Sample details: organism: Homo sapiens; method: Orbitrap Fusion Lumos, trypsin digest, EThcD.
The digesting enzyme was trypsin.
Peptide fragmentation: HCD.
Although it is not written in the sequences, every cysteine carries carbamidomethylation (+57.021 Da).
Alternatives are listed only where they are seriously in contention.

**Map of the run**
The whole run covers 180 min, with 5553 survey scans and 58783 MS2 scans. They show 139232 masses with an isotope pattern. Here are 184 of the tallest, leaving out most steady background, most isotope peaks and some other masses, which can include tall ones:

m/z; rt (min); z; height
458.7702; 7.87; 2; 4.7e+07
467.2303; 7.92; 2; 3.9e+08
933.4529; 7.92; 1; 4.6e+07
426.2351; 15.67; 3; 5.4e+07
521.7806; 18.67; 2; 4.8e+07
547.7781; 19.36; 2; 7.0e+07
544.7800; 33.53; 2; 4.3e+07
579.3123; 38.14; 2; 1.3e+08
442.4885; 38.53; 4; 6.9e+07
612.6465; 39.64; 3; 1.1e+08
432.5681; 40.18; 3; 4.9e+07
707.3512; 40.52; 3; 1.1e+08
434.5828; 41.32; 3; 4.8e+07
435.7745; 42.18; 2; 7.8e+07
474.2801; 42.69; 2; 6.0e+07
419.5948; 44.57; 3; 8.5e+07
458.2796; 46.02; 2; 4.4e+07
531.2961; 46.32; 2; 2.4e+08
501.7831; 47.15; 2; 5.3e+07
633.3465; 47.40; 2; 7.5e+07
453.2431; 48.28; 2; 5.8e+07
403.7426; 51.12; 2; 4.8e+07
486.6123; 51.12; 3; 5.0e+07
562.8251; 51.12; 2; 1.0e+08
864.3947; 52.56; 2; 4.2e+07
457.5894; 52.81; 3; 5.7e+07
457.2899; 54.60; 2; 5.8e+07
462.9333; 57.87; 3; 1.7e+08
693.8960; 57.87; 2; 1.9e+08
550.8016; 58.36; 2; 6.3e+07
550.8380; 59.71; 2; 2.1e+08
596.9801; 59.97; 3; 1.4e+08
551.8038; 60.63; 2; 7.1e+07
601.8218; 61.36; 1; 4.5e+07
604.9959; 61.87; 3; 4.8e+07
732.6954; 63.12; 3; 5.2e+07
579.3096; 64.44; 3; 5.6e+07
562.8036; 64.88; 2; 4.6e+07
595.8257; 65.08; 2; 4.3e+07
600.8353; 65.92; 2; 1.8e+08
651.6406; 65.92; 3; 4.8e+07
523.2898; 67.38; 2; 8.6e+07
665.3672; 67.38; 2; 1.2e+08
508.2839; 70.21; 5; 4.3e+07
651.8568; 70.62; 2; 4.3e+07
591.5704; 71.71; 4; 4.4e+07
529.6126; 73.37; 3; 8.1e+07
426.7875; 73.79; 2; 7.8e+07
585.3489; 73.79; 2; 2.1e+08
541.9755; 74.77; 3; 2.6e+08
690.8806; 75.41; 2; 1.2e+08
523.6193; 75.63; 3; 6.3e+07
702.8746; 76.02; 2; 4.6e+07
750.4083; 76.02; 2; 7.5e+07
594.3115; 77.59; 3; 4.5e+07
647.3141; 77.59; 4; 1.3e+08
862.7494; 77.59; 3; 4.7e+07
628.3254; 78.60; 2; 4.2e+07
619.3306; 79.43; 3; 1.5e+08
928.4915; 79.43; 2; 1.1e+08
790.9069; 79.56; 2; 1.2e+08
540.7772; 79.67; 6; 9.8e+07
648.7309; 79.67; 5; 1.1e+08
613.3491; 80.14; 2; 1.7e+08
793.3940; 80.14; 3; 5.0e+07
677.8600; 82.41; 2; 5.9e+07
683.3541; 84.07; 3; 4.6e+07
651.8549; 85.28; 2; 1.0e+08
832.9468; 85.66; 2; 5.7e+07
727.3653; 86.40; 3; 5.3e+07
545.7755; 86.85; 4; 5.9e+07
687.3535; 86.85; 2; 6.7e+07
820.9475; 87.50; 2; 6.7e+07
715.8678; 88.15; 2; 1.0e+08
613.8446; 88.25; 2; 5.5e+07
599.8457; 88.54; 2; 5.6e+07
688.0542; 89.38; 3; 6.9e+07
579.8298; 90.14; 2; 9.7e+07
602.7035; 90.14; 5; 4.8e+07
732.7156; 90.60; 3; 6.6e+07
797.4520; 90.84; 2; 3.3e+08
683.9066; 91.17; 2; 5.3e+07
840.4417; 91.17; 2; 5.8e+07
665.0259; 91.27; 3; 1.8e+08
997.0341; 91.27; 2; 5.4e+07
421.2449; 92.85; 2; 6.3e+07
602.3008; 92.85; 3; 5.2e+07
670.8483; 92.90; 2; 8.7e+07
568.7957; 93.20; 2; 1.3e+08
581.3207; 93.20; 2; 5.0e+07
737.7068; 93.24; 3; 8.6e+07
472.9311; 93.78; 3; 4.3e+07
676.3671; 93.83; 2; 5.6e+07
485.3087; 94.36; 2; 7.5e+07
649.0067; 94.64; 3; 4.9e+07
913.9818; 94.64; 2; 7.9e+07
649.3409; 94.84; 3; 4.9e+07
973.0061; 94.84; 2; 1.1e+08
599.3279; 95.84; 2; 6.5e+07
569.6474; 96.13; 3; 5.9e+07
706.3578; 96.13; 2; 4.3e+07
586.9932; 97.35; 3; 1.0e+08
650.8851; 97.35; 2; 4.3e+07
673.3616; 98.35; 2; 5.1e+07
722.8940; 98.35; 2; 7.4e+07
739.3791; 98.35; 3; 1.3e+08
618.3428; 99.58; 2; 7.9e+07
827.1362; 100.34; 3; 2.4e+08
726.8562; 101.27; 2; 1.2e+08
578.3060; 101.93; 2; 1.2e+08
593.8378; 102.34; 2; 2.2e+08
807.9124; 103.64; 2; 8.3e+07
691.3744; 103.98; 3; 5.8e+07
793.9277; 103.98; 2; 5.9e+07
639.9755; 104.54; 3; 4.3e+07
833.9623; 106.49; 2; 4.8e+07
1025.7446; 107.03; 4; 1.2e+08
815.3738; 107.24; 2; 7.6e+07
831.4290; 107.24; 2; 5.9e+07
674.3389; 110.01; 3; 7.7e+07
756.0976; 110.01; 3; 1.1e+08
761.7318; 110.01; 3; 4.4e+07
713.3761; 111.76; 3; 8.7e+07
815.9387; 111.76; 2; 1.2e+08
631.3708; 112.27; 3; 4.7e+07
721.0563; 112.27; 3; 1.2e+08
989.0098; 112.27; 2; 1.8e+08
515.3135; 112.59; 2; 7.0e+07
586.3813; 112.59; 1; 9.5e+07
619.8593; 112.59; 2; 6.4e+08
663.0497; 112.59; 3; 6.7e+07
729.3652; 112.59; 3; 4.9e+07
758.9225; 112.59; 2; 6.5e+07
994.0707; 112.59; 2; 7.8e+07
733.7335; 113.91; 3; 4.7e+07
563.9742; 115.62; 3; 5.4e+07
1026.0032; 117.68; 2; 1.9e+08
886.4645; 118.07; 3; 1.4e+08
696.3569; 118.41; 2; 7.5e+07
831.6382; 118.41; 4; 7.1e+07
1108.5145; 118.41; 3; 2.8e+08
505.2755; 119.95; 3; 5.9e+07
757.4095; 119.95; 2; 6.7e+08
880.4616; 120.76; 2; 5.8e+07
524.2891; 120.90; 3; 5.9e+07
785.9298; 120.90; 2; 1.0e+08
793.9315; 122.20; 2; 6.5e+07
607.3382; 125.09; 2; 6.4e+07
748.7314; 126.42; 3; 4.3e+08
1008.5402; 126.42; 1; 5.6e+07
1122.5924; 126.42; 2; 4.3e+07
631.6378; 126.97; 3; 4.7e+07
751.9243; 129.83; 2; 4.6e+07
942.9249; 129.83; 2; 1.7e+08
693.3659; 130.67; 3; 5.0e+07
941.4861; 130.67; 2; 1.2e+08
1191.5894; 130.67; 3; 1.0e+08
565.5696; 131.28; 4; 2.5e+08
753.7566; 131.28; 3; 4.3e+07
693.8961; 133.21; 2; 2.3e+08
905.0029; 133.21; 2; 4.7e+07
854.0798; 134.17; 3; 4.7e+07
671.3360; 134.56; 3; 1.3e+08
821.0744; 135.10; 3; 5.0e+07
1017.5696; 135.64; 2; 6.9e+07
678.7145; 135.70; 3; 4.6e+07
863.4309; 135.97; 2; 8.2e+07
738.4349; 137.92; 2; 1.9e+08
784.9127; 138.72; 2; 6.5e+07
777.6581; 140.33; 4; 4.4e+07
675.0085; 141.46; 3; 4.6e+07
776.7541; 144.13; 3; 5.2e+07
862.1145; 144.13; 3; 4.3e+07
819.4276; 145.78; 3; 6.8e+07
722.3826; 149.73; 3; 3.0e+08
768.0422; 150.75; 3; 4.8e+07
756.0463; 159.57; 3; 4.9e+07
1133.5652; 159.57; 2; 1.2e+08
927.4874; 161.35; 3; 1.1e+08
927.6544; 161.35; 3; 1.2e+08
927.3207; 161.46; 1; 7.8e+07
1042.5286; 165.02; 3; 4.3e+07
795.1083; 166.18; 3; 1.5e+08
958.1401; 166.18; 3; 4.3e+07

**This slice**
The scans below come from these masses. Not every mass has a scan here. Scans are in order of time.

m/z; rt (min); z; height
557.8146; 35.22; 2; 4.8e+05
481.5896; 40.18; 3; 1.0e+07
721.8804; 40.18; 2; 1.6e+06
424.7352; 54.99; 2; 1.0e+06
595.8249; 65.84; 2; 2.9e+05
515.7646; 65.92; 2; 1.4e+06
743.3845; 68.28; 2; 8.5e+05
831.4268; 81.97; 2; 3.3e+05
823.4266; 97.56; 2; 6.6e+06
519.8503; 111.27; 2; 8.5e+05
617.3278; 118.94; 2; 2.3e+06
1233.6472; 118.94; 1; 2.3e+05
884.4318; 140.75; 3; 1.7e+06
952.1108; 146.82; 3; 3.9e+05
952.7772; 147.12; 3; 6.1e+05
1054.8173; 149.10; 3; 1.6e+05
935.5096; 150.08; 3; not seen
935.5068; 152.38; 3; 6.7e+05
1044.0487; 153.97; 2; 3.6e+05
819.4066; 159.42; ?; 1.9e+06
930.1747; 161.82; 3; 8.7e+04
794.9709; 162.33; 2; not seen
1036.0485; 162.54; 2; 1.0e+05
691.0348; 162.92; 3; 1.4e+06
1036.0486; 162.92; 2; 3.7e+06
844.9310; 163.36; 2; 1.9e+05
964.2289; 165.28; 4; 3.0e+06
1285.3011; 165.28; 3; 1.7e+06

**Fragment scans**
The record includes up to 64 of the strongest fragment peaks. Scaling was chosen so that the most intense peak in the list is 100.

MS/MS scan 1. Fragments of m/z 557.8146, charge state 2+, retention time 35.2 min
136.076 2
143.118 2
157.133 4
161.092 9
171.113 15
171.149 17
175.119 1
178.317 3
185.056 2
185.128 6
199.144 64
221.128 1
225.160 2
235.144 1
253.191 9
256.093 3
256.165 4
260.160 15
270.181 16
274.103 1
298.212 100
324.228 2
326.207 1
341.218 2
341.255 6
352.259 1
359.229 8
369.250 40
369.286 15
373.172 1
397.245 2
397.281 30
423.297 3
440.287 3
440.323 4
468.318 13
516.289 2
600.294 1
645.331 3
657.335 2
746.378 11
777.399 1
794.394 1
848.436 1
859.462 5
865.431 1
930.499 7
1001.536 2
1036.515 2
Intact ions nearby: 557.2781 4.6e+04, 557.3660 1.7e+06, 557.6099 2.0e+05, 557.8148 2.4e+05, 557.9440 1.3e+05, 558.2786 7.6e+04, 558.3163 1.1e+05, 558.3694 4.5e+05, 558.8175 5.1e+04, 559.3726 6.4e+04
What each peak is: 175.119 [y1+]; 516.289 [y4+]; 645.331 [y5+]; 746.378 [y6+]; 859.462 [y7+]; 930.499 [y8+]; 1001.536 [y9+]; 185.128 [b2+]; 256.165 [b3+]; 369.250 [b4+]; 157.133 [a2+]; 341.255 [a4+]
Likeliest peptide: LAALTEQNVR
Certainty: confident
Close rivals: none close

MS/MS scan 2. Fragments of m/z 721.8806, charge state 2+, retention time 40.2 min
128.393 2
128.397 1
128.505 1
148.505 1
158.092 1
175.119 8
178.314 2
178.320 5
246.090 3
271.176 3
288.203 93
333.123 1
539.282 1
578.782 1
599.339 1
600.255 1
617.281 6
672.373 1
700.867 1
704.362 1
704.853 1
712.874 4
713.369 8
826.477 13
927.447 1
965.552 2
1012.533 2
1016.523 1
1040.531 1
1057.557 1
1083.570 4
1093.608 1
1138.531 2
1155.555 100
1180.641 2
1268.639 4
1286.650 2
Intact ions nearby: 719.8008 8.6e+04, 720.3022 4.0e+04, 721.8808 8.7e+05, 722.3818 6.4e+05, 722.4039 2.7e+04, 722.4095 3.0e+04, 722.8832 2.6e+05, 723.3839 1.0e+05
What each peak is: 175.119 [y1+]; 288.203 [y2+]; 826.477 [y7+]; 599.339 [y10++]; 246.090 [b2+]; 333.123 [b3+]; 617.281 [b5+]; 927.447 [b8+]; 1040.531 [b9+]; 1155.555 [b10+]; 1268.639 [b11+]; 158.092 [y1-NH3+]; 271.176 [y2-NH3+]; 965.552 [y8-NH3+]; 1093.608 [y9-NH3+]; 1180.641 [y10-NH3+]; 600.255 [b5-NH3+]; 1138.531 [b10-NH3+]; 1012.533 [a9+]; 712.874 [parent-H2O++]; 713.369 [parent-NH3++]; 539.282 [int. PVNLD]
Likeliest peptide: MNSQRPVNLDLR
Certainty: confident
Close rivals: none close

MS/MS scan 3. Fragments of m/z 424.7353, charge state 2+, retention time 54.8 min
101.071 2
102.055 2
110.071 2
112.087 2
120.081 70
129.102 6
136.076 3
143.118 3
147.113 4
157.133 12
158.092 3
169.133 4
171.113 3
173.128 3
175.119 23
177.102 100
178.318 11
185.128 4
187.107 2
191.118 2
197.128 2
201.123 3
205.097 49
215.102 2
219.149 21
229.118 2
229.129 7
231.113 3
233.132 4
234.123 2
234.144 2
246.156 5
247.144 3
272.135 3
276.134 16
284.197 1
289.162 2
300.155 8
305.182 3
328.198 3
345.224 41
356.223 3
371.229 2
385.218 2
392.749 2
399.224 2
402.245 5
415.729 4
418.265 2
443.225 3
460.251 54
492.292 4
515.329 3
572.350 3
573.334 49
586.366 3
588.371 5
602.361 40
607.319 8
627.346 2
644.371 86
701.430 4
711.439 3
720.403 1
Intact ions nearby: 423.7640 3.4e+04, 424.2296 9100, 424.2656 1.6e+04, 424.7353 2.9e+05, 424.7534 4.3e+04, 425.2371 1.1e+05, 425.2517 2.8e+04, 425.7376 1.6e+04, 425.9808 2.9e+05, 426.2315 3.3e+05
What each peak is: 175.119 [y1+]; 246.156 [y2+]; 345.224 [y3+]; 460.251 [y4+]; 573.334 [y5+]; 644.371 [y6+]; 205.097 [b2+]; 276.134 [b3+]; 158.092 [y1-NH3+]; 229.129 [y2-NH3+]; 328.198 [y3-NH3+]; 443.225 [y4-NH3+]; 627.346 [y6-NH3+]; 177.102 [a2+]; 415.729 [parent-H2O++]; 143.118 [int. VA-CO]; 157.133 [int. AL-CO]; 171.113 [int. VA]; 185.128 [int. AL]; 187.107 [int. DV-CO]; 201.123 [int. LD-CO]; 215.102 [int. DV]; 229.118 [int. LD]; 300.155 [int. ALD]; 399.224 [int. ALDV]; 112.087 [imm. R-NH3]; 120.081 [imm. F]
Likeliest peptide: GFALDVAR
Certainty: fairly confident
Close rivals: none close

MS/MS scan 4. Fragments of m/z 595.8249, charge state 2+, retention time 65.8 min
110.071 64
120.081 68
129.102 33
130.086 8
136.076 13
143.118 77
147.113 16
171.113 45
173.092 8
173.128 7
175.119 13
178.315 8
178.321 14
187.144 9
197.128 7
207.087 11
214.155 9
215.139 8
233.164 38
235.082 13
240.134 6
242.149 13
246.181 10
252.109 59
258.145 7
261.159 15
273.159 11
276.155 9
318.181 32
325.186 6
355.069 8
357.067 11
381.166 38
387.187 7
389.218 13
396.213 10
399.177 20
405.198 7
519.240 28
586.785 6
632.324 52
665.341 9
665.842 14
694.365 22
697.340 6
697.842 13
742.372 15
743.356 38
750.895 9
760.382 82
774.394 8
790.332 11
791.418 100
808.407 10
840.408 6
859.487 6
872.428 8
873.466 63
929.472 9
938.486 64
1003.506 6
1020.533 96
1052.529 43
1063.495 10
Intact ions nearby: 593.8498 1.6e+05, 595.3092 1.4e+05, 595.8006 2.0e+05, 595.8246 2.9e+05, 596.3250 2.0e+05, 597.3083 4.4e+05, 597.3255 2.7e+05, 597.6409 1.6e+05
What each peak is: 147.113 [y1+]; 276.155 [y2+]; 405.198 [y3+]; 519.240 [y4+]; 632.324 [y5+]; 760.382 [y6+]; 873.466 [y7+]; 1020.533 [y8+]; 171.113 [b2+]; 318.181 [b3+]; 129.102 [y1-H2O+]; 130.086 [y1-NH3+]; 258.145 [y2-H2O+]; 387.187 [y3-H2O+]; 742.372 [y6-H2O+]; 743.356 [y6-NH3+]; 1003.506 [y8-NH3+]; 143.118 [a2+]; 214.155 [int. LQ-CO]; 233.164 [int. FL-CO]; 242.149 [int. LQ]; 261.159 [int. FL]; 389.218 [int. FLQ]; 120.081 [imm. F]
Likeliest peptide: AVFLQLNEEK
Certainty: confident
Close rivals: none close

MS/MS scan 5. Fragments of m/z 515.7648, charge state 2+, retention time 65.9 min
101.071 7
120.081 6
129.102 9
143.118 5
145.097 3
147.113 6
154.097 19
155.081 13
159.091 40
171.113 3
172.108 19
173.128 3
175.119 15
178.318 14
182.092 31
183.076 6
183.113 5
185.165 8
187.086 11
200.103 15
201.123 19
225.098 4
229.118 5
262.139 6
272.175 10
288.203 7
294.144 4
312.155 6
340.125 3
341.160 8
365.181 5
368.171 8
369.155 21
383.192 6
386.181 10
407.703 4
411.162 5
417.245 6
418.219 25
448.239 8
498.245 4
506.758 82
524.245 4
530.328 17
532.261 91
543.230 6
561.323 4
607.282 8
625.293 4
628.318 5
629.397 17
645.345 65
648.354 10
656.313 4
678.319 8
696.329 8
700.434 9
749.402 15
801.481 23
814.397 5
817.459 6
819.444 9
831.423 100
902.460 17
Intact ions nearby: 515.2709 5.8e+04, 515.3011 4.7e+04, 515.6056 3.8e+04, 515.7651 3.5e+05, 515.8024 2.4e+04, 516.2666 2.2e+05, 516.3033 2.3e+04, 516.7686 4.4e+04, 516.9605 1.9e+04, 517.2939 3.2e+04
What each peak is: 175.119 [y1+]; 418.219 [y3+]; 532.261 [y4+]; 645.345 [y5+]; 831.423 [y6+]; 902.460 [y7+]; 200.103 [b2+]; 386.181 [b3+]; 628.318 [y5-NH3+]; 814.397 [y6-NH3+]; 407.703 [y6-NH3++]; 182.092 [b2-H2O+]; 183.076 [b2-NH3+]; 368.171 [b3-H2O+]; 369.155 [b3-NH3+]; 101.071 [a1+]; 172.108 [a2+]; 506.758 [parent-H2O++]; 159.091 [imm. W]
Likeliest peptide: QAWINGWR
Certainty: confident
Close rivals: none close

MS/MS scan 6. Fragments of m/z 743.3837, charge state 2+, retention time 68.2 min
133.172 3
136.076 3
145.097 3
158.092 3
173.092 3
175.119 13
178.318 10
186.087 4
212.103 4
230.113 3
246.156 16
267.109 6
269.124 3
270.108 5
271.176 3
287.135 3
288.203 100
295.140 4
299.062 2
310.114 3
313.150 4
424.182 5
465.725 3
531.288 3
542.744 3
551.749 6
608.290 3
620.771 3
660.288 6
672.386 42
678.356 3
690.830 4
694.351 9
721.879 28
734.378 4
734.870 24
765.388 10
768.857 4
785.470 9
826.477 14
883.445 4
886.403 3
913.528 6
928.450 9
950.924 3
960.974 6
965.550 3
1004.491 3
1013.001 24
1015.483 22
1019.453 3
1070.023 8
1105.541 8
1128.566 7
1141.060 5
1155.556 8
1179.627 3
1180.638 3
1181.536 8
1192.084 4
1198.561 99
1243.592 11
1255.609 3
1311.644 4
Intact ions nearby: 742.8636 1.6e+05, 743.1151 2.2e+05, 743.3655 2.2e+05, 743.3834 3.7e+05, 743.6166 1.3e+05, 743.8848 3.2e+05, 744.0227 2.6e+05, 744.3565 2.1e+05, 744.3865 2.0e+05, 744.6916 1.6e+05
What each peak is: 175.119 [y1+]; 288.203 [y2+]; 826.477 [y7+]; 660.288 [b5+]; 1198.561 [b10+]; 1311.644 [b11+]; 158.092 [y1-NH3+]; 271.176 [y2-NH3+]; 965.550 [y8-NH3+]; 1180.638 [y10-NH3+]; 1181.536 [b10-NH3+]; 734.378 [parent-H2O++]; 734.870 [parent-NH3++]
Likeliest peptide: [+43.0058]-MNSQRPVNLDLR
Certainty: doubtful
Close rivals: none close

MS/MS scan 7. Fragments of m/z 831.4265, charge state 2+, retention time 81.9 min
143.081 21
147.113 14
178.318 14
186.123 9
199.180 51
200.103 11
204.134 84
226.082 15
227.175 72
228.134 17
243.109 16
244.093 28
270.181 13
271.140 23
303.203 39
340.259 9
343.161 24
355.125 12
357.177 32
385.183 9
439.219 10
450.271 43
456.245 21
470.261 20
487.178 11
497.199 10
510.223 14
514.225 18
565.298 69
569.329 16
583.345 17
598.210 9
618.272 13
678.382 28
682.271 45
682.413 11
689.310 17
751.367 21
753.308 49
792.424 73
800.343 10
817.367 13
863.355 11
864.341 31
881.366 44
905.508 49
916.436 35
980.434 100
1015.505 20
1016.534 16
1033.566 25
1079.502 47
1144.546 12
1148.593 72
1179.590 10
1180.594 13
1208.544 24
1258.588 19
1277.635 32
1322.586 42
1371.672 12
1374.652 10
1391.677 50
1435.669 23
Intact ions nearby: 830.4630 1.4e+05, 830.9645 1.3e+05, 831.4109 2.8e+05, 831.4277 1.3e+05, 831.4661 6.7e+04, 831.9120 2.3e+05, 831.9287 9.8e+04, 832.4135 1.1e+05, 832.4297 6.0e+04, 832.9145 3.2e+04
What each peak is: 147.113 [y1+]; 510.223 [y4+]; 682.271 [y6+]; 753.308 [y7+]; 881.366 [y8+]; 980.434 [y9+]; 1079.502 [y10+]; 1208.544 [y11+]; 1322.586 [y12+]; 1435.669 [y13+]; 227.175 [b2+]; 340.259 [b3+]; 583.345 [b5+]; 682.413 [b6+]; 618.272 [y6-CH4SO+]; 689.310 [y7-CH4SO+]; 817.367 [y8-CH4SO+]; 863.355 [y8-H2O+]; 864.341 [y8-NH3+]; 916.436 [y9-CH4SO+]; 1015.505 [y10-CH4SO+]; 1144.546 [y11-CH4SO+]; 1258.588 [y12-CH4SO+]; 1371.672 [y13-CH4SO+]; 199.180 [a2+]; 244.093 [int. AGD]; 343.161 [int. NEV]; 357.177 [int. LNE]; 456.245 [int. LNEV]; 470.261 [int. LLNE]
Likeliest peptide: ILLNEVVQAGDM[+15.9949]TDK
Certainty: confident
Close rivals: none close
Probably mixed in: AAQNEDQLNIDFVGK, 2+, precursor 831.41. Ions: 143.081 [b2+]; 204.134 [y2+]; 271.140 [b3+]; 303.203 [y3+]; 385.183 [b4+]; 450.271 [y4+]; 514.225 [b5+]; 565.298 [y5+]; 678.382 [y6+]; 792.424 [y7+]; 905.508 [y8+]; 1033.566 [y9+]; 1148.593 [y10+]; 1277.635 [y11+]; 1391.677 [y12+]

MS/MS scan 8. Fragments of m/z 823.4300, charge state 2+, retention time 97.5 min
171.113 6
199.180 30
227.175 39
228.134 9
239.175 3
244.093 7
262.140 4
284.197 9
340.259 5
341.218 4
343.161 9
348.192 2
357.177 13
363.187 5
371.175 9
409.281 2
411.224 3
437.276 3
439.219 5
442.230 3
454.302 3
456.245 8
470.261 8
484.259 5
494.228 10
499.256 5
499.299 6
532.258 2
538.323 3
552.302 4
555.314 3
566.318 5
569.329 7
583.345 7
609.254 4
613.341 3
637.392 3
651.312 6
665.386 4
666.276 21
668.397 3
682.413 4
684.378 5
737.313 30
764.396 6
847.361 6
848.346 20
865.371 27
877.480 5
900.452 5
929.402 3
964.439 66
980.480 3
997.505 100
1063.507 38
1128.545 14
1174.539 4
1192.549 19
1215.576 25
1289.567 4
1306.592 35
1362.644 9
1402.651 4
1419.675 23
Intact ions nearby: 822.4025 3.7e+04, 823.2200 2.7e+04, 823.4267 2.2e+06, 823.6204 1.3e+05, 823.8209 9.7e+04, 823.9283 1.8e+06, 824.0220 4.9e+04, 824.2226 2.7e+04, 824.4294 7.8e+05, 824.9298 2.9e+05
Against scan 7, this peptide measures about 15.99 Da lighter. The peaks in common include scan 7's b2+, b3+, b5+ and b6+. Moved by the same mass: that scan's y4+ to 494.228, y6+ to 666.276, y7+ to 737.313, y8+ to 865.371, y9+ to 964.439.
What each peak is: 262.140 [y2+]; 363.187 [y3+]; 494.228 [y4+]; 609.254 [y5+]; 666.276 [y6+]; 737.313 [y7+]; 865.371 [y8+]; 964.439 [y9+]; 1063.507 [y10+]; 532.258 [y10++]; 1192.549 [y11+]; 1306.592 [y12+]; 1419.675 [y13+]; 227.175 [b2+]; 340.259 [b3+]; 454.302 [b4+]; 583.345 [b5+]; 682.413 [b6+]; 847.361 [y8-H2O+]; 848.346 [y8-NH3+]; 1174.539 [y11-H2O+]; 1289.567 [y12-NH3+]; 1402.651 [y13-NH3+]; 437.276 [b4-NH3+]; 566.318 [b5-NH3+]; 665.386 [b6-NH3+]; 199.180 [a2+]; 228.134 [int. LN]; 244.093 [int. NE]; 341.218 [int. LLN]; 343.161 [int. NEV]; 357.177 [int. LNE]; 442.230 [int. NEVV]; 456.245 [int. LNEV]; 470.261 [int. LLNE]
Likeliest peptide: ILLNEVVQAGDMTDK
Certainty: confident
Close rivals: none close

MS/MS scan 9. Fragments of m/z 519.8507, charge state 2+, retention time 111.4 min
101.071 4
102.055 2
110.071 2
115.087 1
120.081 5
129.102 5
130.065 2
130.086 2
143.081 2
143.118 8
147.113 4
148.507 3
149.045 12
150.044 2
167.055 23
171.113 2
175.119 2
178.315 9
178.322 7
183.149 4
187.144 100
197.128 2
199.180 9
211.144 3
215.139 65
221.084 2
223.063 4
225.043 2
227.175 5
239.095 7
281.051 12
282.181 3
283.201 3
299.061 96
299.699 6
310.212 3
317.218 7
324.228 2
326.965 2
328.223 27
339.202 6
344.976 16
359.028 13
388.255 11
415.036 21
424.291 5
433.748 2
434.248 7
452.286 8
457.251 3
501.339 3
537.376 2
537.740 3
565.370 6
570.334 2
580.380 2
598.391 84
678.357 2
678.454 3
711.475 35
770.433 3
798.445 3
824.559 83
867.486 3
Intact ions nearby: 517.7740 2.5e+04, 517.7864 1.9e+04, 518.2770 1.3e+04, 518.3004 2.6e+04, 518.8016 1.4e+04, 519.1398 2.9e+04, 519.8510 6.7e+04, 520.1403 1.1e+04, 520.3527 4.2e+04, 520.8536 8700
What each peak is: 147.113 [y1+]; 317.218 [y3+]; 388.255 [y4+]; 501.339 [y5+]; 598.391 [y6+]; 299.699 [y6++]; 711.475 [y7+]; 824.559 [y8+]; 215.139 [b2+]; 328.223 [b3+]; 129.102 [y1-H2O+]; 130.086 [y1-NH3+]; 197.128 [b2-H2O+]; 310.212 [b3-H2O+]; 187.144 [a2+]; 143.118 [int. GL-CO]; 171.113 [int. GL]; 183.149 [int. LP-CO]; 199.180 [int. LL-CO]; 211.144 [int. LP]; 227.175 [int. LL]; 282.181 [int. PIA]; 324.228 [int. LLP]; 339.202 [int. PIAG]; 452.286 [int. PIAGL]
Likeliest peptide: TLLLPIAGLK
Certainty: confident
Close rivals: none close

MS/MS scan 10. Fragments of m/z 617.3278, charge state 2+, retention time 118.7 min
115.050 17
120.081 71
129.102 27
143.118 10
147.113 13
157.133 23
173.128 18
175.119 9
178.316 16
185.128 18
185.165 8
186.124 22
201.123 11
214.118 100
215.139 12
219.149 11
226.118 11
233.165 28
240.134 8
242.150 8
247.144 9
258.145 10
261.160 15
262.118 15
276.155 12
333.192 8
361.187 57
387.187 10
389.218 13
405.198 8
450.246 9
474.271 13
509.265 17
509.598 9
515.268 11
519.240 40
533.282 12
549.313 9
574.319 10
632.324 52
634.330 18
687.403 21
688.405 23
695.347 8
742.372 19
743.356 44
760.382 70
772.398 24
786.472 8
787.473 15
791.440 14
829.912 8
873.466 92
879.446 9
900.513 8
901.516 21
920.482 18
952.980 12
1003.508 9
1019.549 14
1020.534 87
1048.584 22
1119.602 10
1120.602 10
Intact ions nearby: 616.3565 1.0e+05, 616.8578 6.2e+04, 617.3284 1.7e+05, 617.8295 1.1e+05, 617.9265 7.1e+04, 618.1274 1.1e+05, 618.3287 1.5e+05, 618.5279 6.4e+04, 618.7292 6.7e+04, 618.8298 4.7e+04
Relative to scan 4, this peptide measures about 43.01 Da heavier. Shared peaks include scan 4's y1+, y2+, y3+, y4+, y5+, y6+, y7+ and y8+. Shifted by that mass: that scan's b2+ to 214.118, b3+ to 361.187.
What each peak is: 147.113 [y1+]; 276.155 [y2+]; 405.198 [y3+]; 519.240 [y4+]; 632.324 [y5+]; 760.382 [y6+]; 873.466 [y7+]; 1020.534 [y8+]; 1119.602 [y9+]; 115.050 [b1+]; 214.118 [b2+]; 361.187 [b3+]; 474.271 [b4+]; 129.102 [y1-H2O+]; 258.145 [y2-H2O+]; 387.187 [y3-H2O+]; 742.372 [y6-H2O+]; 743.356 [y6-NH3+]; 1003.508 [y8-NH3+]; 186.124 [a2+]; 333.192 [a3+]; 219.149 [int. VF-CO]; 233.165 [int. FL-CO]; 242.150 [int. LQ]; 247.144 [int. VF]; 261.160 [int. FL]; 389.218 [int. FLQ]; 120.081 [imm. F]; 1120.602 [y9+ isotope]
Likeliest peptide: [+43.0058]-AVFLQLNEEK
Certainty: fairly confident
Close rivals: none close

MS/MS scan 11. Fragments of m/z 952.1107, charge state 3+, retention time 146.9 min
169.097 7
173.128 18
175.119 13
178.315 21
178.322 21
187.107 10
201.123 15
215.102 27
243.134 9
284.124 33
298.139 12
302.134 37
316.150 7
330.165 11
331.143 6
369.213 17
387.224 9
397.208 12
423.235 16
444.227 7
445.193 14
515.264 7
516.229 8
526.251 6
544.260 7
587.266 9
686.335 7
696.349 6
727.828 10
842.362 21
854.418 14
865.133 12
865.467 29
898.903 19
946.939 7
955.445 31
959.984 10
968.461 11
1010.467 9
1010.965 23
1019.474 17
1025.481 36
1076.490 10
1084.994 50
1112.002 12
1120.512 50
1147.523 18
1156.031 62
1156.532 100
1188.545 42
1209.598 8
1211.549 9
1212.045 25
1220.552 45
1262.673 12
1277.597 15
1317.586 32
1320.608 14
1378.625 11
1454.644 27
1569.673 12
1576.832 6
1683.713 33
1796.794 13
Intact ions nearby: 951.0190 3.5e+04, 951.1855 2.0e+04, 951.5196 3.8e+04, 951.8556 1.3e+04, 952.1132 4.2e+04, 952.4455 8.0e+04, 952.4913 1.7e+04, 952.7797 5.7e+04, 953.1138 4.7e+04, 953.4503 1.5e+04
What each peak is: 175.119 [y1+]; 423.235 [y3+]; 696.349 [y5+]; 854.418 [y7+]; 968.461 [y8+]; 1025.481 [y9+]; 1188.545 [y10+]; 1317.586 [y11+]; 1454.644 [y12+]; 727.828 [y12++]; 1569.673 [y13+]; 1683.713 [y14+]; 842.362 [y14++]; 1796.794 [y15+]; 898.903 [y15++]; 955.445 [y16++]; 1019.474 [y17++]; 1084.994 [y18++]; 1120.512 [y19++]; 1156.031 [y20++]; 1220.552 [y21++]; 1320.608 [y23++]; 215.102 [b2+]; 302.134 [b3+]; 544.260 [b5+]; 686.335 [b7+]; 946.939 [y16-NH3++]; 1010.467 [y17-H2O++]; 1010.965 [y17-NH3++]; 1076.490 [y18-NH3++]; 1112.002 [y19-NH3++]; 1147.523 [y20-NH3++]; 1211.549 [y21-H2O++]; 1212.045 [y21-NH3++]; 284.124 [b3-H2O+]; 397.208 [b4-H2O+]; 526.251 [b5-H2O+]; 187.107 [a2+]; 173.128 [int. SL-CO]; 201.123 [int. SL]; 243.134 [int. LE]; 298.139 [int. DSL-H2O]; 316.150 [int. DSL]; 330.165 [int. SLE]; 331.143 [int. AMQ]; 444.227 [int. AMQL]; 445.193 [int. DSLE]; 1156.532 [y20++ isotope]
Likeliest peptide: VDSLEAAMQLINDHEYGNGTCIFTR
Certainty: confident
Close rivals: none close

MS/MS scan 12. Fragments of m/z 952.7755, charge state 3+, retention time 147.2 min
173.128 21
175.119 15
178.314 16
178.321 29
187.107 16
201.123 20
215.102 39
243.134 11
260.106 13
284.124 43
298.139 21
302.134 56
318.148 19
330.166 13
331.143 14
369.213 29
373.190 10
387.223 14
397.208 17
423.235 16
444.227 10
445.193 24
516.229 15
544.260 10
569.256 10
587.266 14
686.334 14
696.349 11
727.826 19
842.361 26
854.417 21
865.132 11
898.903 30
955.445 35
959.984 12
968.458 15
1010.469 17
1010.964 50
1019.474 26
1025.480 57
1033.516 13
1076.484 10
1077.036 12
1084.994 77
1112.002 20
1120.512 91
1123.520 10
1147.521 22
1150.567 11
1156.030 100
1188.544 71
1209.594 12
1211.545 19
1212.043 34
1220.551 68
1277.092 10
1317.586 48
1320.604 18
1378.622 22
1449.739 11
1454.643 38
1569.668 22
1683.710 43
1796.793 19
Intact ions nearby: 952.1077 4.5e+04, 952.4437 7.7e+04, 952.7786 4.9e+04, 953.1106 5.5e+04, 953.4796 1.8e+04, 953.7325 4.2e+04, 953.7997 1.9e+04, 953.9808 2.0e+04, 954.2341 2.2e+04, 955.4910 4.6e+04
What each peak is: 175.119 [y1+]; 423.235 [y3+]; 696.349 [y5+]; 854.417 [y7+]; 968.458 [y8+]; 1025.480 [y9+]; 1188.544 [y10+]; 1317.586 [y11+]; 1454.643 [y12+]; 727.826 [y12++]; 1569.668 [y13+]; 1683.710 [y14+]; 842.361 [y14++]; 1796.793 [y15+]; 898.903 [y15++]; 955.445 [y16++]; 1019.474 [y17++]; 1084.994 [y18++]; 1120.512 [y19++]; 1156.030 [y20++]; 1220.551 [y21++]; 1277.092 [y22++]; 1320.604 [y23++]; 215.102 [b2+]; 302.134 [b3+]; 544.260 [b5+]; 686.334 [b7+]; 1010.469 [y17-H2O++]; 1010.964 [y17-NH3++]; 1076.484 [y18-NH3++]; 1112.002 [y19-NH3++]; 1147.521 [y20-NH3++]; 1211.545 [y21-H2O++]; 1212.043 [y21-NH3++]; 284.124 [b3-H2O+]; 397.208 [b4-H2O+]; 187.107 [a2+]; 173.128 [int. SL-CO]; 201.123 [int. SL]; 243.134 [int. LE]; 260.106 [int. MQ]; 330.166 [int. SLE]; 331.143 [int. AMQ]; 373.190 [int. MQL]; 444.227 [int. AMQL]; 445.193 [int. DSLE]
Likeliest peptide: VDSLEAAMQLINDHEYGNGTCIFTR picked at isotope +2
Certainty: confident
Close rivals: none close

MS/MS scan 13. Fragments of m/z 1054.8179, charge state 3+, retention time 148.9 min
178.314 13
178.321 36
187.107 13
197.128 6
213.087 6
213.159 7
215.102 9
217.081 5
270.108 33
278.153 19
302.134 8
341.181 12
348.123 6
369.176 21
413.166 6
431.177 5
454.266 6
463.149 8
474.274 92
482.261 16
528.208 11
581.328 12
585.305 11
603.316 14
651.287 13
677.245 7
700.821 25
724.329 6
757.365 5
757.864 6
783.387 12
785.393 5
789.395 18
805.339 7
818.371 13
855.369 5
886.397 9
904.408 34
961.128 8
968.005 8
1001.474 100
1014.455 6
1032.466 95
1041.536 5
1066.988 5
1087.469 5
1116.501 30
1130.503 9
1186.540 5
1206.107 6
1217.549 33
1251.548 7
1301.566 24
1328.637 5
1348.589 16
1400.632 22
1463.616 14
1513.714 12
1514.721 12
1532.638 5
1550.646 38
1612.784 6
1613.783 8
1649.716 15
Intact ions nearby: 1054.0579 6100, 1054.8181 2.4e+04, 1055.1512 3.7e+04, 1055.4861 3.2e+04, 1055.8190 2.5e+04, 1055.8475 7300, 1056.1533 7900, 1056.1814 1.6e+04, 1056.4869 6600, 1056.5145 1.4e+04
What each peak is: 278.153 [y2+]; 474.274 [y4+]; 603.316 [y5+]; 789.395 [y6+]; 1001.474 [y8+]; 1116.501 [y9+]; 1217.549 [y10+]; 1348.589 [y11+]; 1463.616 [y12+]; 1550.646 [y13+]; 1649.716 [y14+]; 215.102 [b2+]; 302.134 [b3+]; 431.177 [b4+]; 677.245 [b6+]; 805.339 [b7+]; 904.408 [b8+]; 1032.466 [b9+]; 1186.540 [b11+]; 1301.566 [b12+]; 651.287 [b12++]; 1400.632 [b13+]; 700.821 [b13++]; 1513.714 [b14+]; 757.365 [b14++]; 1612.784 [b15+]; 585.305 [y5-H2O+]; 1532.638 [y13-H2O+]; 413.166 [b4-H2O+]; 886.397 [b8-H2O+]; 1014.455 [b9-H2O+]; 187.107 [a2+]; 197.128 [int. PV]; 213.087 [int. DP]; 213.159 [int. VL]; 217.081 [int. SE]; 270.108 [int. PGD]; 348.123 [int. SEM]; 369.176 [int. PGDV]; 463.149 [int. SEMD]; 482.261 [int. PGDVL]; 528.208 [int. PDWE]; 581.328 [int. PGDVLV]; 724.329 [int. PDWEPV]; 757.864 [b14++ isotope]; 1514.721 [b14+ isotope]; 1613.783 [b15+ isotope]
Likeliest peptide: DVSEMDKVQPGDVLVSDMTDPDWEPVMK
Certainty: confident
Close rivals: none close

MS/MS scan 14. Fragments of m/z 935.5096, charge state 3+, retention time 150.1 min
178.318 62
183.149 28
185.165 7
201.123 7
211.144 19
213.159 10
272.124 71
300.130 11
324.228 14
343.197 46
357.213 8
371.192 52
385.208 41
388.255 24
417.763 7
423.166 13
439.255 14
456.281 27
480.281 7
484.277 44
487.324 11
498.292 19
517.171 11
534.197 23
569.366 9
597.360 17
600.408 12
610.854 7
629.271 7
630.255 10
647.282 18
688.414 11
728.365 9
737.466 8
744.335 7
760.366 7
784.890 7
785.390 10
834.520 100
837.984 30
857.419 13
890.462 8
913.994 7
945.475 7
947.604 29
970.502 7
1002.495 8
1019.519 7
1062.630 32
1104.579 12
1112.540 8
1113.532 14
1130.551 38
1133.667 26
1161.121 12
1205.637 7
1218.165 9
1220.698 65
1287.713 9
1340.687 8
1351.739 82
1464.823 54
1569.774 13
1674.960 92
What each peak is: 388.255 [y4+]; 487.324 [y5+]; 600.408 [y6+]; 737.466 [y7+]; 834.520 [y8+]; 417.763 [y8++]; 947.604 [y9+]; 1062.630 [y10+]; 1133.667 [y11+]; 1220.698 [y12+]; 610.854 [y12++]; 1351.739 [y13+]; 1464.823 [y14+]; 1674.960 [y16+]; 837.984 [y16++]; 1104.579 [y21++]; 1161.121 [y22++]; 272.124 [b3+]; 371.192 [b4+]; 484.277 [b5+]; 597.360 [b6+]; 945.475 [b9+]; 1002.495 [b10+]; 1130.551 [b11+]; 1340.687 [b13+]; 1112.540 [b11-H2O+]; 1113.532 [b11-NH3+]; 343.197 [a4+]; 456.281 [a5+]; 569.366 [a6+]; 183.149 [int. PI-CO]; 185.165 [int. VI-CO]; 201.123 [int. LS]; 211.144 [int. PI]; 213.159 [int. VI]; 300.130 [int. NGQ]; 324.228 [int. PII]; 385.208 [int. GDVI]
Likeliest peptide: VGDVILSM[+15.9949]NGQPIIMSADLPHLVGALK
Certainty: confident
Close rivals: none close

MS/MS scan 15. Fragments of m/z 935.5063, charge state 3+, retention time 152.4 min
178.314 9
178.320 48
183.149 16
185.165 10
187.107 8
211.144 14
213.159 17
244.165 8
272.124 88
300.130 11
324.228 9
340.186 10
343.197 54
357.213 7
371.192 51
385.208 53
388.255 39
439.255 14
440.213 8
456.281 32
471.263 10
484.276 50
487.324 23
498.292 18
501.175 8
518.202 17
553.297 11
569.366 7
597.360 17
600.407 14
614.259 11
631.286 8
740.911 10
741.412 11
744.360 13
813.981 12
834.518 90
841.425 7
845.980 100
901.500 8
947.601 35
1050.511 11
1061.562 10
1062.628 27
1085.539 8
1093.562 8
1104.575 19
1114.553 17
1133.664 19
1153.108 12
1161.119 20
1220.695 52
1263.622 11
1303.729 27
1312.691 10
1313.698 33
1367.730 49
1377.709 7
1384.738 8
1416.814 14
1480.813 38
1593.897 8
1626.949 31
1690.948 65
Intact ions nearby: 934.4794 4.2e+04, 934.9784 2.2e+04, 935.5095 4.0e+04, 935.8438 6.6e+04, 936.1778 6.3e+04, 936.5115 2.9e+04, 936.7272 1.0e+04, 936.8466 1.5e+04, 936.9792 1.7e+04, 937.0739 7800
The same precursor as scan 14, but 2 min later. A modification may sit on another residue here, which would move the fragments between the two sites. The peaks in common include that scan's y6+, y8+, y9+, y10+, y11+, y12+, y21++ and y22++.
What each peak is: 388.255 [y4+]; 487.324 [y5+]; 244.165 [y5++]; 600.407 [y6+]; 834.518 [y8+]; 947.601 [y9+]; 1062.628 [y10+]; 1133.664 [y11+]; 1220.695 [y12+]; 1367.730 [y13+]; 1480.813 [y14+]; 740.911 [y14++]; 1593.897 [y15+]; 1690.948 [y16+]; 845.980 [y16++]; 1104.575 [y21++]; 1161.119 [y22++]; 272.124 [b3+]; 371.192 [b4+]; 484.276 [b5+]; 597.360 [b6+]; 1114.553 [b11+]; 1303.729 [y13-CH4SO+]; 1416.814 [y14-CH4SO+]; 1626.949 [y16-CH4SO+]; 813.981 [y16-CH4SO++]; 901.500 [y17-NH3++]; 343.197 [a4+]; 456.281 [a5+]; 569.366 [a6+]; 183.149 [int. PI-CO]; 185.165 [int. VI-CO]; 211.144 [int. PI]; 213.159 [int. VI]; 300.130 [int. NGQ]; 324.228 [int. PII]; 385.208 [int. GDVI]; 471.263 [int. PIIM[+15.9949]]; 741.412 [y14++ isotope]
Likeliest peptide: VGDVILSMNGQPIIM[+15.9949]SADLPHLVGALK
Certainty: confident
Close rivals: none close

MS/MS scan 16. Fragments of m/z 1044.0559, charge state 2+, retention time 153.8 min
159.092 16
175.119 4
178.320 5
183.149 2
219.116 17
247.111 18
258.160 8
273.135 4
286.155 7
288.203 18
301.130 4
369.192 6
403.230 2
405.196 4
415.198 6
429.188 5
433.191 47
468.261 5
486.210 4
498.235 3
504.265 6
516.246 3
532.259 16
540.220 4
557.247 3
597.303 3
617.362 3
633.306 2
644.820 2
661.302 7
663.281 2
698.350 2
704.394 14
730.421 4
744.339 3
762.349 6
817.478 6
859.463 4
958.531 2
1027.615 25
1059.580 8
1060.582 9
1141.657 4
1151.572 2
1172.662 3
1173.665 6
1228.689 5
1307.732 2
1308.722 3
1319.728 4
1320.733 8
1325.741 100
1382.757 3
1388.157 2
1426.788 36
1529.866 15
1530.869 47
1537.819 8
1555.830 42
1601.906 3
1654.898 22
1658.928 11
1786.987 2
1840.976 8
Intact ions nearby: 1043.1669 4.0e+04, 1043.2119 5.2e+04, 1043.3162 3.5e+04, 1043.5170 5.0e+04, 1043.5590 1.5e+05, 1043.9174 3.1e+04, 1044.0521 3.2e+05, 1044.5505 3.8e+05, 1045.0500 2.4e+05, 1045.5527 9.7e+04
What each peak is: 175.119 [y1+]; 288.203 [y2+]; 403.230 [y3+]; 617.362 [y5+]; 704.394 [y6+]; 817.478 [y7+]; 1027.615 [y9+]; 1141.657 [y10+]; 1228.689 [y11+]; 1325.741 [y12+]; 1426.788 [y13+]; 1555.830 [y14+]; 1654.898 [y15+]; 1840.976 [y16+]; 247.111 [b2+]; 433.191 [b3+]; 532.259 [b4+]; 661.302 [b5+]; 762.349 [b6+]; 1307.732 [y12-H2O+]; 1308.722 [y12-NH3+]; 1537.819 [y14-H2O+]; 369.192 [b3-CH4SO+]; 468.261 [b4-CH4SO+]; 597.303 [b5-CH4SO+]; 698.350 [b6-CH4SO+]; 744.339 [b6-H2O+]; 219.116 [a2+]; 405.196 [a3+]; 504.265 [a4+]; 633.306 [a5+]; 258.160 [int. VW-CO]; 286.155 [int. VW]; 415.198 [int. WVE]; 516.246 [int. WVET]; 159.092 [imm. W]
Likeliest peptide: M[+15.9949]VWVETPSNPLLSLTDLR
Certainty: fairly confident
Close rivals: none close

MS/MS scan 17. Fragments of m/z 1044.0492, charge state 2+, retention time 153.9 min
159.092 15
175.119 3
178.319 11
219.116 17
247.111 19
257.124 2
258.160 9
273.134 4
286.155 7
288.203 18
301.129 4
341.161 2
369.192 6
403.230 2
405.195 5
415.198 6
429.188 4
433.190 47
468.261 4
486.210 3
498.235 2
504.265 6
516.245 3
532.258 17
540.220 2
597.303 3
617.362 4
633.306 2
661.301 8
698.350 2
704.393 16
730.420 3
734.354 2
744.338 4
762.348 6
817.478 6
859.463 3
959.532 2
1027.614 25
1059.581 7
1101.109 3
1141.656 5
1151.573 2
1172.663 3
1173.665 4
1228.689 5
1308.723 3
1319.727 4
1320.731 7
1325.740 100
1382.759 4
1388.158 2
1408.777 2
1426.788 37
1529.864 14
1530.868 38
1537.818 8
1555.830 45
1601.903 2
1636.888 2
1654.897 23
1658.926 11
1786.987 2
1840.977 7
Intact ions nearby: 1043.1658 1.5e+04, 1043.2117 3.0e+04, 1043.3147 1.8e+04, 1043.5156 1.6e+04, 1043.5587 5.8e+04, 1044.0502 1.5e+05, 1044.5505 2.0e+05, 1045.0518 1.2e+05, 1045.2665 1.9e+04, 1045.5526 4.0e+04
Same precursor as scan 16 and at about the same time. The peaks in common include that scan's y9+, y10+, y11+, y12+, y13+, y14+, y15+ and y16+.
What each peak is: 175.119 [y1+]; 288.203 [y2+]; 403.230 [y3+]; 617.362 [y5+]; 704.393 [y6+]; 817.478 [y7+]; 1027.614 [y9+]; 1141.656 [y10+]; 1228.689 [y11+]; 1325.740 [y12+]; 1426.788 [y13+]; 1555.830 [y14+]; 1654.897 [y15+]; 1840.977 [y16+]; 247.111 [b2+]; 433.190 [b3+]; 532.258 [b4+]; 661.301 [b5+]; 762.348 [b6+]; 1308.723 [y12-NH3+]; 1408.777 [y13-H2O+]; 1537.818 [y14-H2O+]; 1636.888 [y15-H2O+]; 369.192 [b3-CH4SO+]; 468.261 [b4-CH4SO+]; 597.303 [b5-CH4SO+]; 698.350 [b6-CH4SO+]; 744.338 [b6-H2O+]; 219.116 [a2+]; 405.195 [a3+]; 504.265 [a4+]; 633.306 [a5+]; 734.354 [a6+]; 258.160 [int. VW-CO]; 286.155 [int. VW]; 415.198 [int. WVE]; 516.245 [int. WVET]; 159.092 [imm. W]
Likeliest peptide: M[+15.9949]VWVETPSNPLLSLTDLR
Certainty: confident
Close rivals: none close
Probably mixed in: NWQGAPIFITVEGANILSR, 2+, precursor 1043.56. Ions: 301.129 [b2+]; 429.188 [b3+]; 486.210 [b4+]; 730.420 [y7+]; 859.463 [y8+]; 1059.581 [y10+]; 1172.663 [y11+]; 1319.727 [y12+]; 1529.864 [y14+]

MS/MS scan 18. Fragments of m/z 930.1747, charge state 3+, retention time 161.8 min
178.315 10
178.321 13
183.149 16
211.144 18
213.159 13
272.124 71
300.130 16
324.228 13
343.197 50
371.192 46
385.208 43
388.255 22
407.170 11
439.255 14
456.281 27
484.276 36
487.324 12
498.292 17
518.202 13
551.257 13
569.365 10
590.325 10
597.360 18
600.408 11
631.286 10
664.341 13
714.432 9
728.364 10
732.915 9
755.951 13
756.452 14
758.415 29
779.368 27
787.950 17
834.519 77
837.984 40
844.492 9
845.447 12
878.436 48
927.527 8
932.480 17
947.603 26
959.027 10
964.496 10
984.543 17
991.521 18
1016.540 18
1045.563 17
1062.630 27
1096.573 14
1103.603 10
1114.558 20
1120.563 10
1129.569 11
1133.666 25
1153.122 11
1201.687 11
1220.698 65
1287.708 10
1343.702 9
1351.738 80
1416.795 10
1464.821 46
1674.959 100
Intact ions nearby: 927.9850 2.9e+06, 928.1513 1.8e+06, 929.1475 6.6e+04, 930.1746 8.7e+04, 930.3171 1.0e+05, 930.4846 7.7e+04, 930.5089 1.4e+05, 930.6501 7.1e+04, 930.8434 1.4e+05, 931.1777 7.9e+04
Relative to scan 15, the neutral mass is about 15.99 Da lighter. The peaks in common include that scan's y4+, y5+, y6+, y8+, y9+, y10+, y11+ and y12+. Shifted by that mass, divided by the ion's charge: that scan's y13+ to 1351.738, y14+ to 1464.821, y14++ to 732.915, y16+ to 1674.959, y16++ to 837.984.
What each peak is: 388.255 [y4+]; 487.324 [y5+]; 600.408 [y6+]; 834.519 [y8+]; 947.603 [y9+]; 1062.630 [y10+]; 1133.666 [y11+]; 1220.698 [y12+]; 1351.738 [y13+]; 1464.821 [y14+]; 732.915 [y14++]; 1674.959 [y16+]; 837.984 [y16++]; 1096.573 [y21++]; 1153.122 [y22++]; 272.124 [b3+]; 371.192 [b4+]; 484.276 [b5+]; 597.360 [b6+]; 1114.558 [b11+]; 343.197 [a4+]; 456.281 [a5+]; 569.365 [a6+]; 183.149 [int. PI-CO]; 211.144 [int. PI]; 213.159 [int. VI]; 300.130 [int. NGQ]; 324.228 [int. PII]; 385.208 [int. GDVI]
Likeliest peptide: VGDVILSMNGQPIIMSADLPHLVGALK
Certainty: confident
Close rivals: none close

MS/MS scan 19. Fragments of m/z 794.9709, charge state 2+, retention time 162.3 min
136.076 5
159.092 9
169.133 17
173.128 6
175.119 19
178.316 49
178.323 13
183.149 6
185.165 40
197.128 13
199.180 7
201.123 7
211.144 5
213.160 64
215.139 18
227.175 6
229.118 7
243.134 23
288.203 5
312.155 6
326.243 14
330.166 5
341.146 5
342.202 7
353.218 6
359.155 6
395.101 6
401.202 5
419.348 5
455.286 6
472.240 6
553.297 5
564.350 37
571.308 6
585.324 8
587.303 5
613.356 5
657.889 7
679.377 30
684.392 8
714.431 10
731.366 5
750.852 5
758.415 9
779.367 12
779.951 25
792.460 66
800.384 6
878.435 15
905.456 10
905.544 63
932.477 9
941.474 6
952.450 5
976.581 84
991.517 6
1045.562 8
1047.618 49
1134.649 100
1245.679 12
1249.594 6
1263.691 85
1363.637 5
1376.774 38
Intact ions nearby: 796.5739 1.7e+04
What each peak is: 175.119 [y1+]; 288.203 [y2+]; 564.350 [y4+]; 679.377 [y5+]; 792.460 [y6+]; 905.544 [y7+]; 976.581 [y8+]; 1047.618 [y9+]; 1134.649 [y10+]; 1263.691 [y11+]; 1376.774 [y12+]; 213.160 [b2+]; 326.243 [b3+]; 455.286 [b4+]; 613.356 [b6+]; 684.392 [b7+]; 1245.679 [y11-H2O+]; 185.165 [a2+]; 199.180 [int. LI-CO]; 201.123 [int. ID-CO]; 215.139 [int. IE-CO]; 227.175 [int. LI]; 229.118 [int. ID]; 243.134 [int. IE]; 312.155 [int. IES-H2O]; 330.166 [int. IES]; 342.202 [int. IID]; 359.155 [int. ESAA]; 401.202 [int. IESA]; 136.076 [imm. Y]
Likeliest peptide: VLIESAAIIDYLIR
Certainty: confident
Close rivals: none close

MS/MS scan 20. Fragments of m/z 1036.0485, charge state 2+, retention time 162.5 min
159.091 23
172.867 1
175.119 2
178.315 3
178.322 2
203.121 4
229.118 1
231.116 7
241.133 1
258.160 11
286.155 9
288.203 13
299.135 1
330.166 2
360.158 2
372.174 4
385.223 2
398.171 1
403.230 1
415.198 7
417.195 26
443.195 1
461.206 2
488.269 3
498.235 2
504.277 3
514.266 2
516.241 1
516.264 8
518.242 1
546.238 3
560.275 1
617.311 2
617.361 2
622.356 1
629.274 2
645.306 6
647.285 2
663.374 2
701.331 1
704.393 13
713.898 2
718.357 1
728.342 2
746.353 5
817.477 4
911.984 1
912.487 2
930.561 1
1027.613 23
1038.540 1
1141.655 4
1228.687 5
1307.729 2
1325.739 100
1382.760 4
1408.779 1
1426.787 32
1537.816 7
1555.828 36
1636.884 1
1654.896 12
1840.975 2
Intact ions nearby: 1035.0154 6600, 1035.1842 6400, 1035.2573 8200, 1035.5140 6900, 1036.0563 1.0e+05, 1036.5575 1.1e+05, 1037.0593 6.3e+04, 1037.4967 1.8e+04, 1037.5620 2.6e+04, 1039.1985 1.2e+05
Against scan 17, the neutral mass is about 16.00 Da lighter. The peaks in common include scan 17's y9+, y10+, y11+, y12+, y13+, y14+, y15+ and y16+. Shifted by that mass: that scan's b2+ to 231.116, b3+ to 417.195, b4+ to 516.264, b5+ to 645.306, b6+ to 746.353.
What each peak is: 175.119 [y1+]; 288.203 [y2+]; 403.230 [y3+]; 504.277 [y4+]; 617.361 [y5+]; 704.393 [y6+]; 817.477 [y7+]; 930.561 [y8+]; 1027.613 [y9+]; 1141.655 [y10+]; 1228.687 [y11+]; 1325.739 [y12+]; 663.374 [y12++]; 1426.787 [y13+]; 713.898 [y13++]; 1555.828 [y14+]; 1654.896 [y15+]; 1840.975 [y16+]; 231.116 [b2+]; 417.195 [b3+]; 516.264 [b4+]; 645.306 [b5+]; 746.353 [b6+]; 385.223 [y3-H2O+]; 1307.729 [y12-H2O+]; 1408.779 [y13-H2O+]; 1537.816 [y14-H2O+]; 1636.884 [y15-H2O+]; 911.984 [y16-H2O++]; 912.487 [y16-NH3++]; 728.342 [b6-H2O+]; 203.121 [a2+]; 488.269 [a4+]; 617.311 [a5+]; 718.357 [a6+]; 229.118 [int. VE]; 258.160 [int. VW-CO]; 286.155 [int. VW]; 299.135 [int. PSN]; 330.166 [int. VET]; 415.198 [int. WVE]; 514.266 [int. VWVE]; 516.241 [int. WVET]; 622.356 [int. PSNPLL]; 159.091 [imm. W]
Likeliest peptide: MVWVETPSNPLLSLTDLR
Certainty: confident
Close rivals: none close

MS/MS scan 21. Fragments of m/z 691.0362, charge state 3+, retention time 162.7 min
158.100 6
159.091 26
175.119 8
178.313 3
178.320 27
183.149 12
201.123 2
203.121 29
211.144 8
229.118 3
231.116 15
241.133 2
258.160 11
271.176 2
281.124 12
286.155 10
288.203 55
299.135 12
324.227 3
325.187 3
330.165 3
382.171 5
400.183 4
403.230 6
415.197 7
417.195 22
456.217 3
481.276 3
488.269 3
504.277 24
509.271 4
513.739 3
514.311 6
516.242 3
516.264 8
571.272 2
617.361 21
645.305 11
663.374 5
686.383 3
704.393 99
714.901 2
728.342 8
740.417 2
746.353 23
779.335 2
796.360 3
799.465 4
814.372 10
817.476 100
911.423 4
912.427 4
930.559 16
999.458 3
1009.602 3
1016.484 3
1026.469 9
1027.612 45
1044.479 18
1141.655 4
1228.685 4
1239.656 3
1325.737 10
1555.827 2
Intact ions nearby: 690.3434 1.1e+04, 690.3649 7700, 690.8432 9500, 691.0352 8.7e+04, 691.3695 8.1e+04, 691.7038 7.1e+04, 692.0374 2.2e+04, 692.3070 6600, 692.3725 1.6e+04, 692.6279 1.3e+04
Same neutral mass as scan 20, in a different charge state and at about the same time. Recurring here: that scan's y7+, y8+, y9+, y10+, y11+, y12+, y12++ and y14+.
What each peak is: 175.119 [y1+]; 288.203 [y2+]; 403.230 [y3+]; 504.277 [y4+]; 617.361 [y5+]; 704.393 [y6+]; 817.476 [y7+]; 930.559 [y8+]; 1027.612 [y9+]; 514.311 [y9++]; 1141.655 [y10+]; 1228.685 [y11+]; 1325.737 [y12+]; 663.374 [y12++]; 1555.827 [y14+]; 231.116 [b2+]; 417.195 [b3+]; 516.264 [b4+]; 645.305 [b5+]; 746.353 [b6+]; 1044.479 [b9+]; 271.176 [y2-NH3+]; 686.383 [y6-H2O+]; 799.465 [y7-H2O+]; 1009.602 [y9-H2O+]; 728.342 [b6-H2O+]; 912.427 [b8-H2O+]; 1026.469 [b9-H2O+]; 203.121 [a2+]; 488.269 [a4+]; 1016.484 [a9+]; 183.149 [int. PL-CO]; 201.123 [int. LS]; 211.144 [int. PL]; 229.118 [int. VE]; 258.160 [int. VW-CO]; 281.124 [int. PSN-H2O]; 286.155 [int. VW]; 299.135 [int. PSN]; 324.227 [int. PLL]; 325.187 [int. NPL]; 330.165 [int. VET]; 400.183 [int. TPSN]; 415.197 [int. WVE]; 509.271 [int. PSNPL]; 516.242 [int. WVET]; 159.091 [imm. W]
Likeliest peptide: MVWVETPSNPLLSLTDLR
Certainty: confident
Close rivals: none close

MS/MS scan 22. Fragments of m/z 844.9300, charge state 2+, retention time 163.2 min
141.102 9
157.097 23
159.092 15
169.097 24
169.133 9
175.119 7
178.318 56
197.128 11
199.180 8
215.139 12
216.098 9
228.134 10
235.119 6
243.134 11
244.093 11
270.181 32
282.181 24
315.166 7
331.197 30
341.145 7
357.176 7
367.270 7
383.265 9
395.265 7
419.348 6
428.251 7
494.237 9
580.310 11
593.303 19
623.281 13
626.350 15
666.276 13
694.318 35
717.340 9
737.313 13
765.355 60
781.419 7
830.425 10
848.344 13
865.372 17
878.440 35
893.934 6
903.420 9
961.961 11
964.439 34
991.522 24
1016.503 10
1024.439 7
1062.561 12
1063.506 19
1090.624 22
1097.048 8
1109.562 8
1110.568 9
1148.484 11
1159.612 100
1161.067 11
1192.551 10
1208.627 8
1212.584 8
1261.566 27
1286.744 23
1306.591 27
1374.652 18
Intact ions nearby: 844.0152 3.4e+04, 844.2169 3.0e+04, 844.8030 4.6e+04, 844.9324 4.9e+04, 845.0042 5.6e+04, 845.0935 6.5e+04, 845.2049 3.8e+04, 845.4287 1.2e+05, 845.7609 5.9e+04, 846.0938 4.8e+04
Compared with scan 8, the neutral mass is about 43.00 Da heavier. Recurring here: that scan's y6+, y7+, y8+, y9+, y10+, y11+ and y12+. Moved by the same mass: that scan's b2+ to 270.181, b3+ to 383.265, b5+ to 626.350.
What each peak is: 666.276 [y6+]; 737.313 [y7+]; 865.372 [y8+]; 964.439 [y9+]; 1063.506 [y10+]; 1192.551 [y11+]; 1306.591 [y12+]; 157.097 [b1+]; 270.181 [b2+]; 383.265 [b3+]; 626.350 [b5+]; 848.344 [y8-NH3+]; 244.093 [int. AGD]; 357.176 [int. LNE]
Likeliest peptide: [+43.0058]-ILLNEVVQAGDMTDK
Certainty: fairly confident
Close rivals: none close

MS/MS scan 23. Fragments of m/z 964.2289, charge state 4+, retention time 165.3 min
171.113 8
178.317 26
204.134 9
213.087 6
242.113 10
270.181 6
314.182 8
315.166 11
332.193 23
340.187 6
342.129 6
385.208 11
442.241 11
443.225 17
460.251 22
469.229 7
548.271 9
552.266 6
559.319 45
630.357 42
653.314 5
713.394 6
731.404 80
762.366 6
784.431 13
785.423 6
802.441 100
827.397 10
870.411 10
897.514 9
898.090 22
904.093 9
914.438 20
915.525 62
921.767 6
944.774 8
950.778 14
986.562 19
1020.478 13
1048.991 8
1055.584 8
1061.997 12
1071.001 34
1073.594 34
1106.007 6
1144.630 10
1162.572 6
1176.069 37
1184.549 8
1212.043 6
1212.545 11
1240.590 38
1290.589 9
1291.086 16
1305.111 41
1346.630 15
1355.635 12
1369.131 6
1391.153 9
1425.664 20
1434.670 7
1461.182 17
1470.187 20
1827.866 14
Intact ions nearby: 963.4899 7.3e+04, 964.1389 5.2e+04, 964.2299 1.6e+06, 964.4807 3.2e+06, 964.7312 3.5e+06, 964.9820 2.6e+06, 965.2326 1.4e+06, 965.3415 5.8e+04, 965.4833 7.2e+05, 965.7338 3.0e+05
What each peak is: 204.134 [y2+]; 332.193 [y3+]; 460.251 [y4+]; 559.319 [y5+]; 630.357 [y6+]; 731.404 [y7+]; 802.441 [y8+]; 915.525 [y9+]; 986.562 [y10+]; 1073.594 [y11+]; 1144.630 [y12+]; 171.113 [b2+]; 270.181 [b3+]; 385.208 [b4+]; 548.271 [b5+]; 762.366 [b7+]; 1827.866 [b15+]; 914.438 [b15++]; 1020.478 [b17++]; 1071.001 [b18++]; 1176.069 [b20++]; 1240.590 [b21++]; 827.397 [b21+++]; 1305.111 [b22++]; 870.411 [b22+++]; 1355.635 [b23++]; 904.093 [b23+++]; 1391.153 [b24++]; 1434.670 [b25++]; 1470.187 [b26++]; 314.182 [y3-H2O+]; 315.166 [y3-NH3+]; 442.241 [y4-H2O+]; 443.225 [y4-NH3+]; 713.394 [y7-H2O+]; 784.431 [y8-H2O+]; 897.514 [y9-H2O+]; 1055.584 [y11-H2O+]; 1061.997 [b18-H2O++]; 1346.630 [b23-H2O++]; 1425.664 [b25-H2O++]; 1461.182 [b26-H2O++]; 213.087 [int. DP]; 340.187 [int. PLE]; 469.229 [int. PLEE]; 653.314 [int. PDTPLE]
Likeliest peptide: LGVDYVDIFYSHRFDPDTPLEETASALATAVQQGK
Certainty: confident
Close rivals: none close

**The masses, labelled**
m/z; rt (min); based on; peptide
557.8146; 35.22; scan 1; LAALTEQNVR
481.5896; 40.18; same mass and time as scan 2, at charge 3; MNSQRPVNLDLR
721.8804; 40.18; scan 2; MNSQRPVNLDLR
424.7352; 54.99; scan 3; GFALDVAR
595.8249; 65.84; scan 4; AVFLQLNEEK
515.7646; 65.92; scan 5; QAWINGWR
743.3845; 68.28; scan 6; [+43.0058]-MNSQRPVNLDLR (only a guess)
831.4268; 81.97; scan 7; ILLNEVVQAGDM[+15.9949]TDK
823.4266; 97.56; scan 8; ILLNEVVQAGDMTDK
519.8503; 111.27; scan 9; TLLLPIAGLK
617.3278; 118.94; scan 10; [+43.0058]-AVFLQLNEEK
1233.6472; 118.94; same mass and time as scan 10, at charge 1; [+43.0058]-AVFLQLNEEK
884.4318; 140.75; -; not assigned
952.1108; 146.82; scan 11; VDSLEAAMQLINDHEYGNGTCIFTR
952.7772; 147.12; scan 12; VDSLEAAMQLINDHEYGNGTCIFTR picked at isotope +2
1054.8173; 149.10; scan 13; DVSEMDKVQPGDVLVSDMTDPDWEPVMK
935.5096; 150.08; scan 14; VGDVILSM[+15.9949]NGQPIIMSADLPHLVGALK
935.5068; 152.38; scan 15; VGDVILSMNGQPIIM[+15.9949]SADLPHLVGALK
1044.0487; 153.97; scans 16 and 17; M[+15.9949]VWVETPSNPLLSLTDLR
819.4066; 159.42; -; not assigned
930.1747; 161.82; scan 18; VGDVILSMNGQPIIMSADLPHLVGALK
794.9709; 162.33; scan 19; VLIESAAIIDYLIR
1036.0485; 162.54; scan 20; MVWVETPSNPLLSLTDLR
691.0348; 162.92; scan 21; MVWVETPSNPLLSLTDLR
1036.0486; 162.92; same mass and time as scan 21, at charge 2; MVWVETPSNPLLSLTDLR
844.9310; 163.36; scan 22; [+43.0058]-ILLNEVVQAGDMTDK
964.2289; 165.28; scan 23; LGVDYVDIFYSHRFDPDTPLEETASALATAVQQGK
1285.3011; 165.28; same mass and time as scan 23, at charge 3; LGVDYVDIFYSHRFDPDTPLEETASALATAVQQGK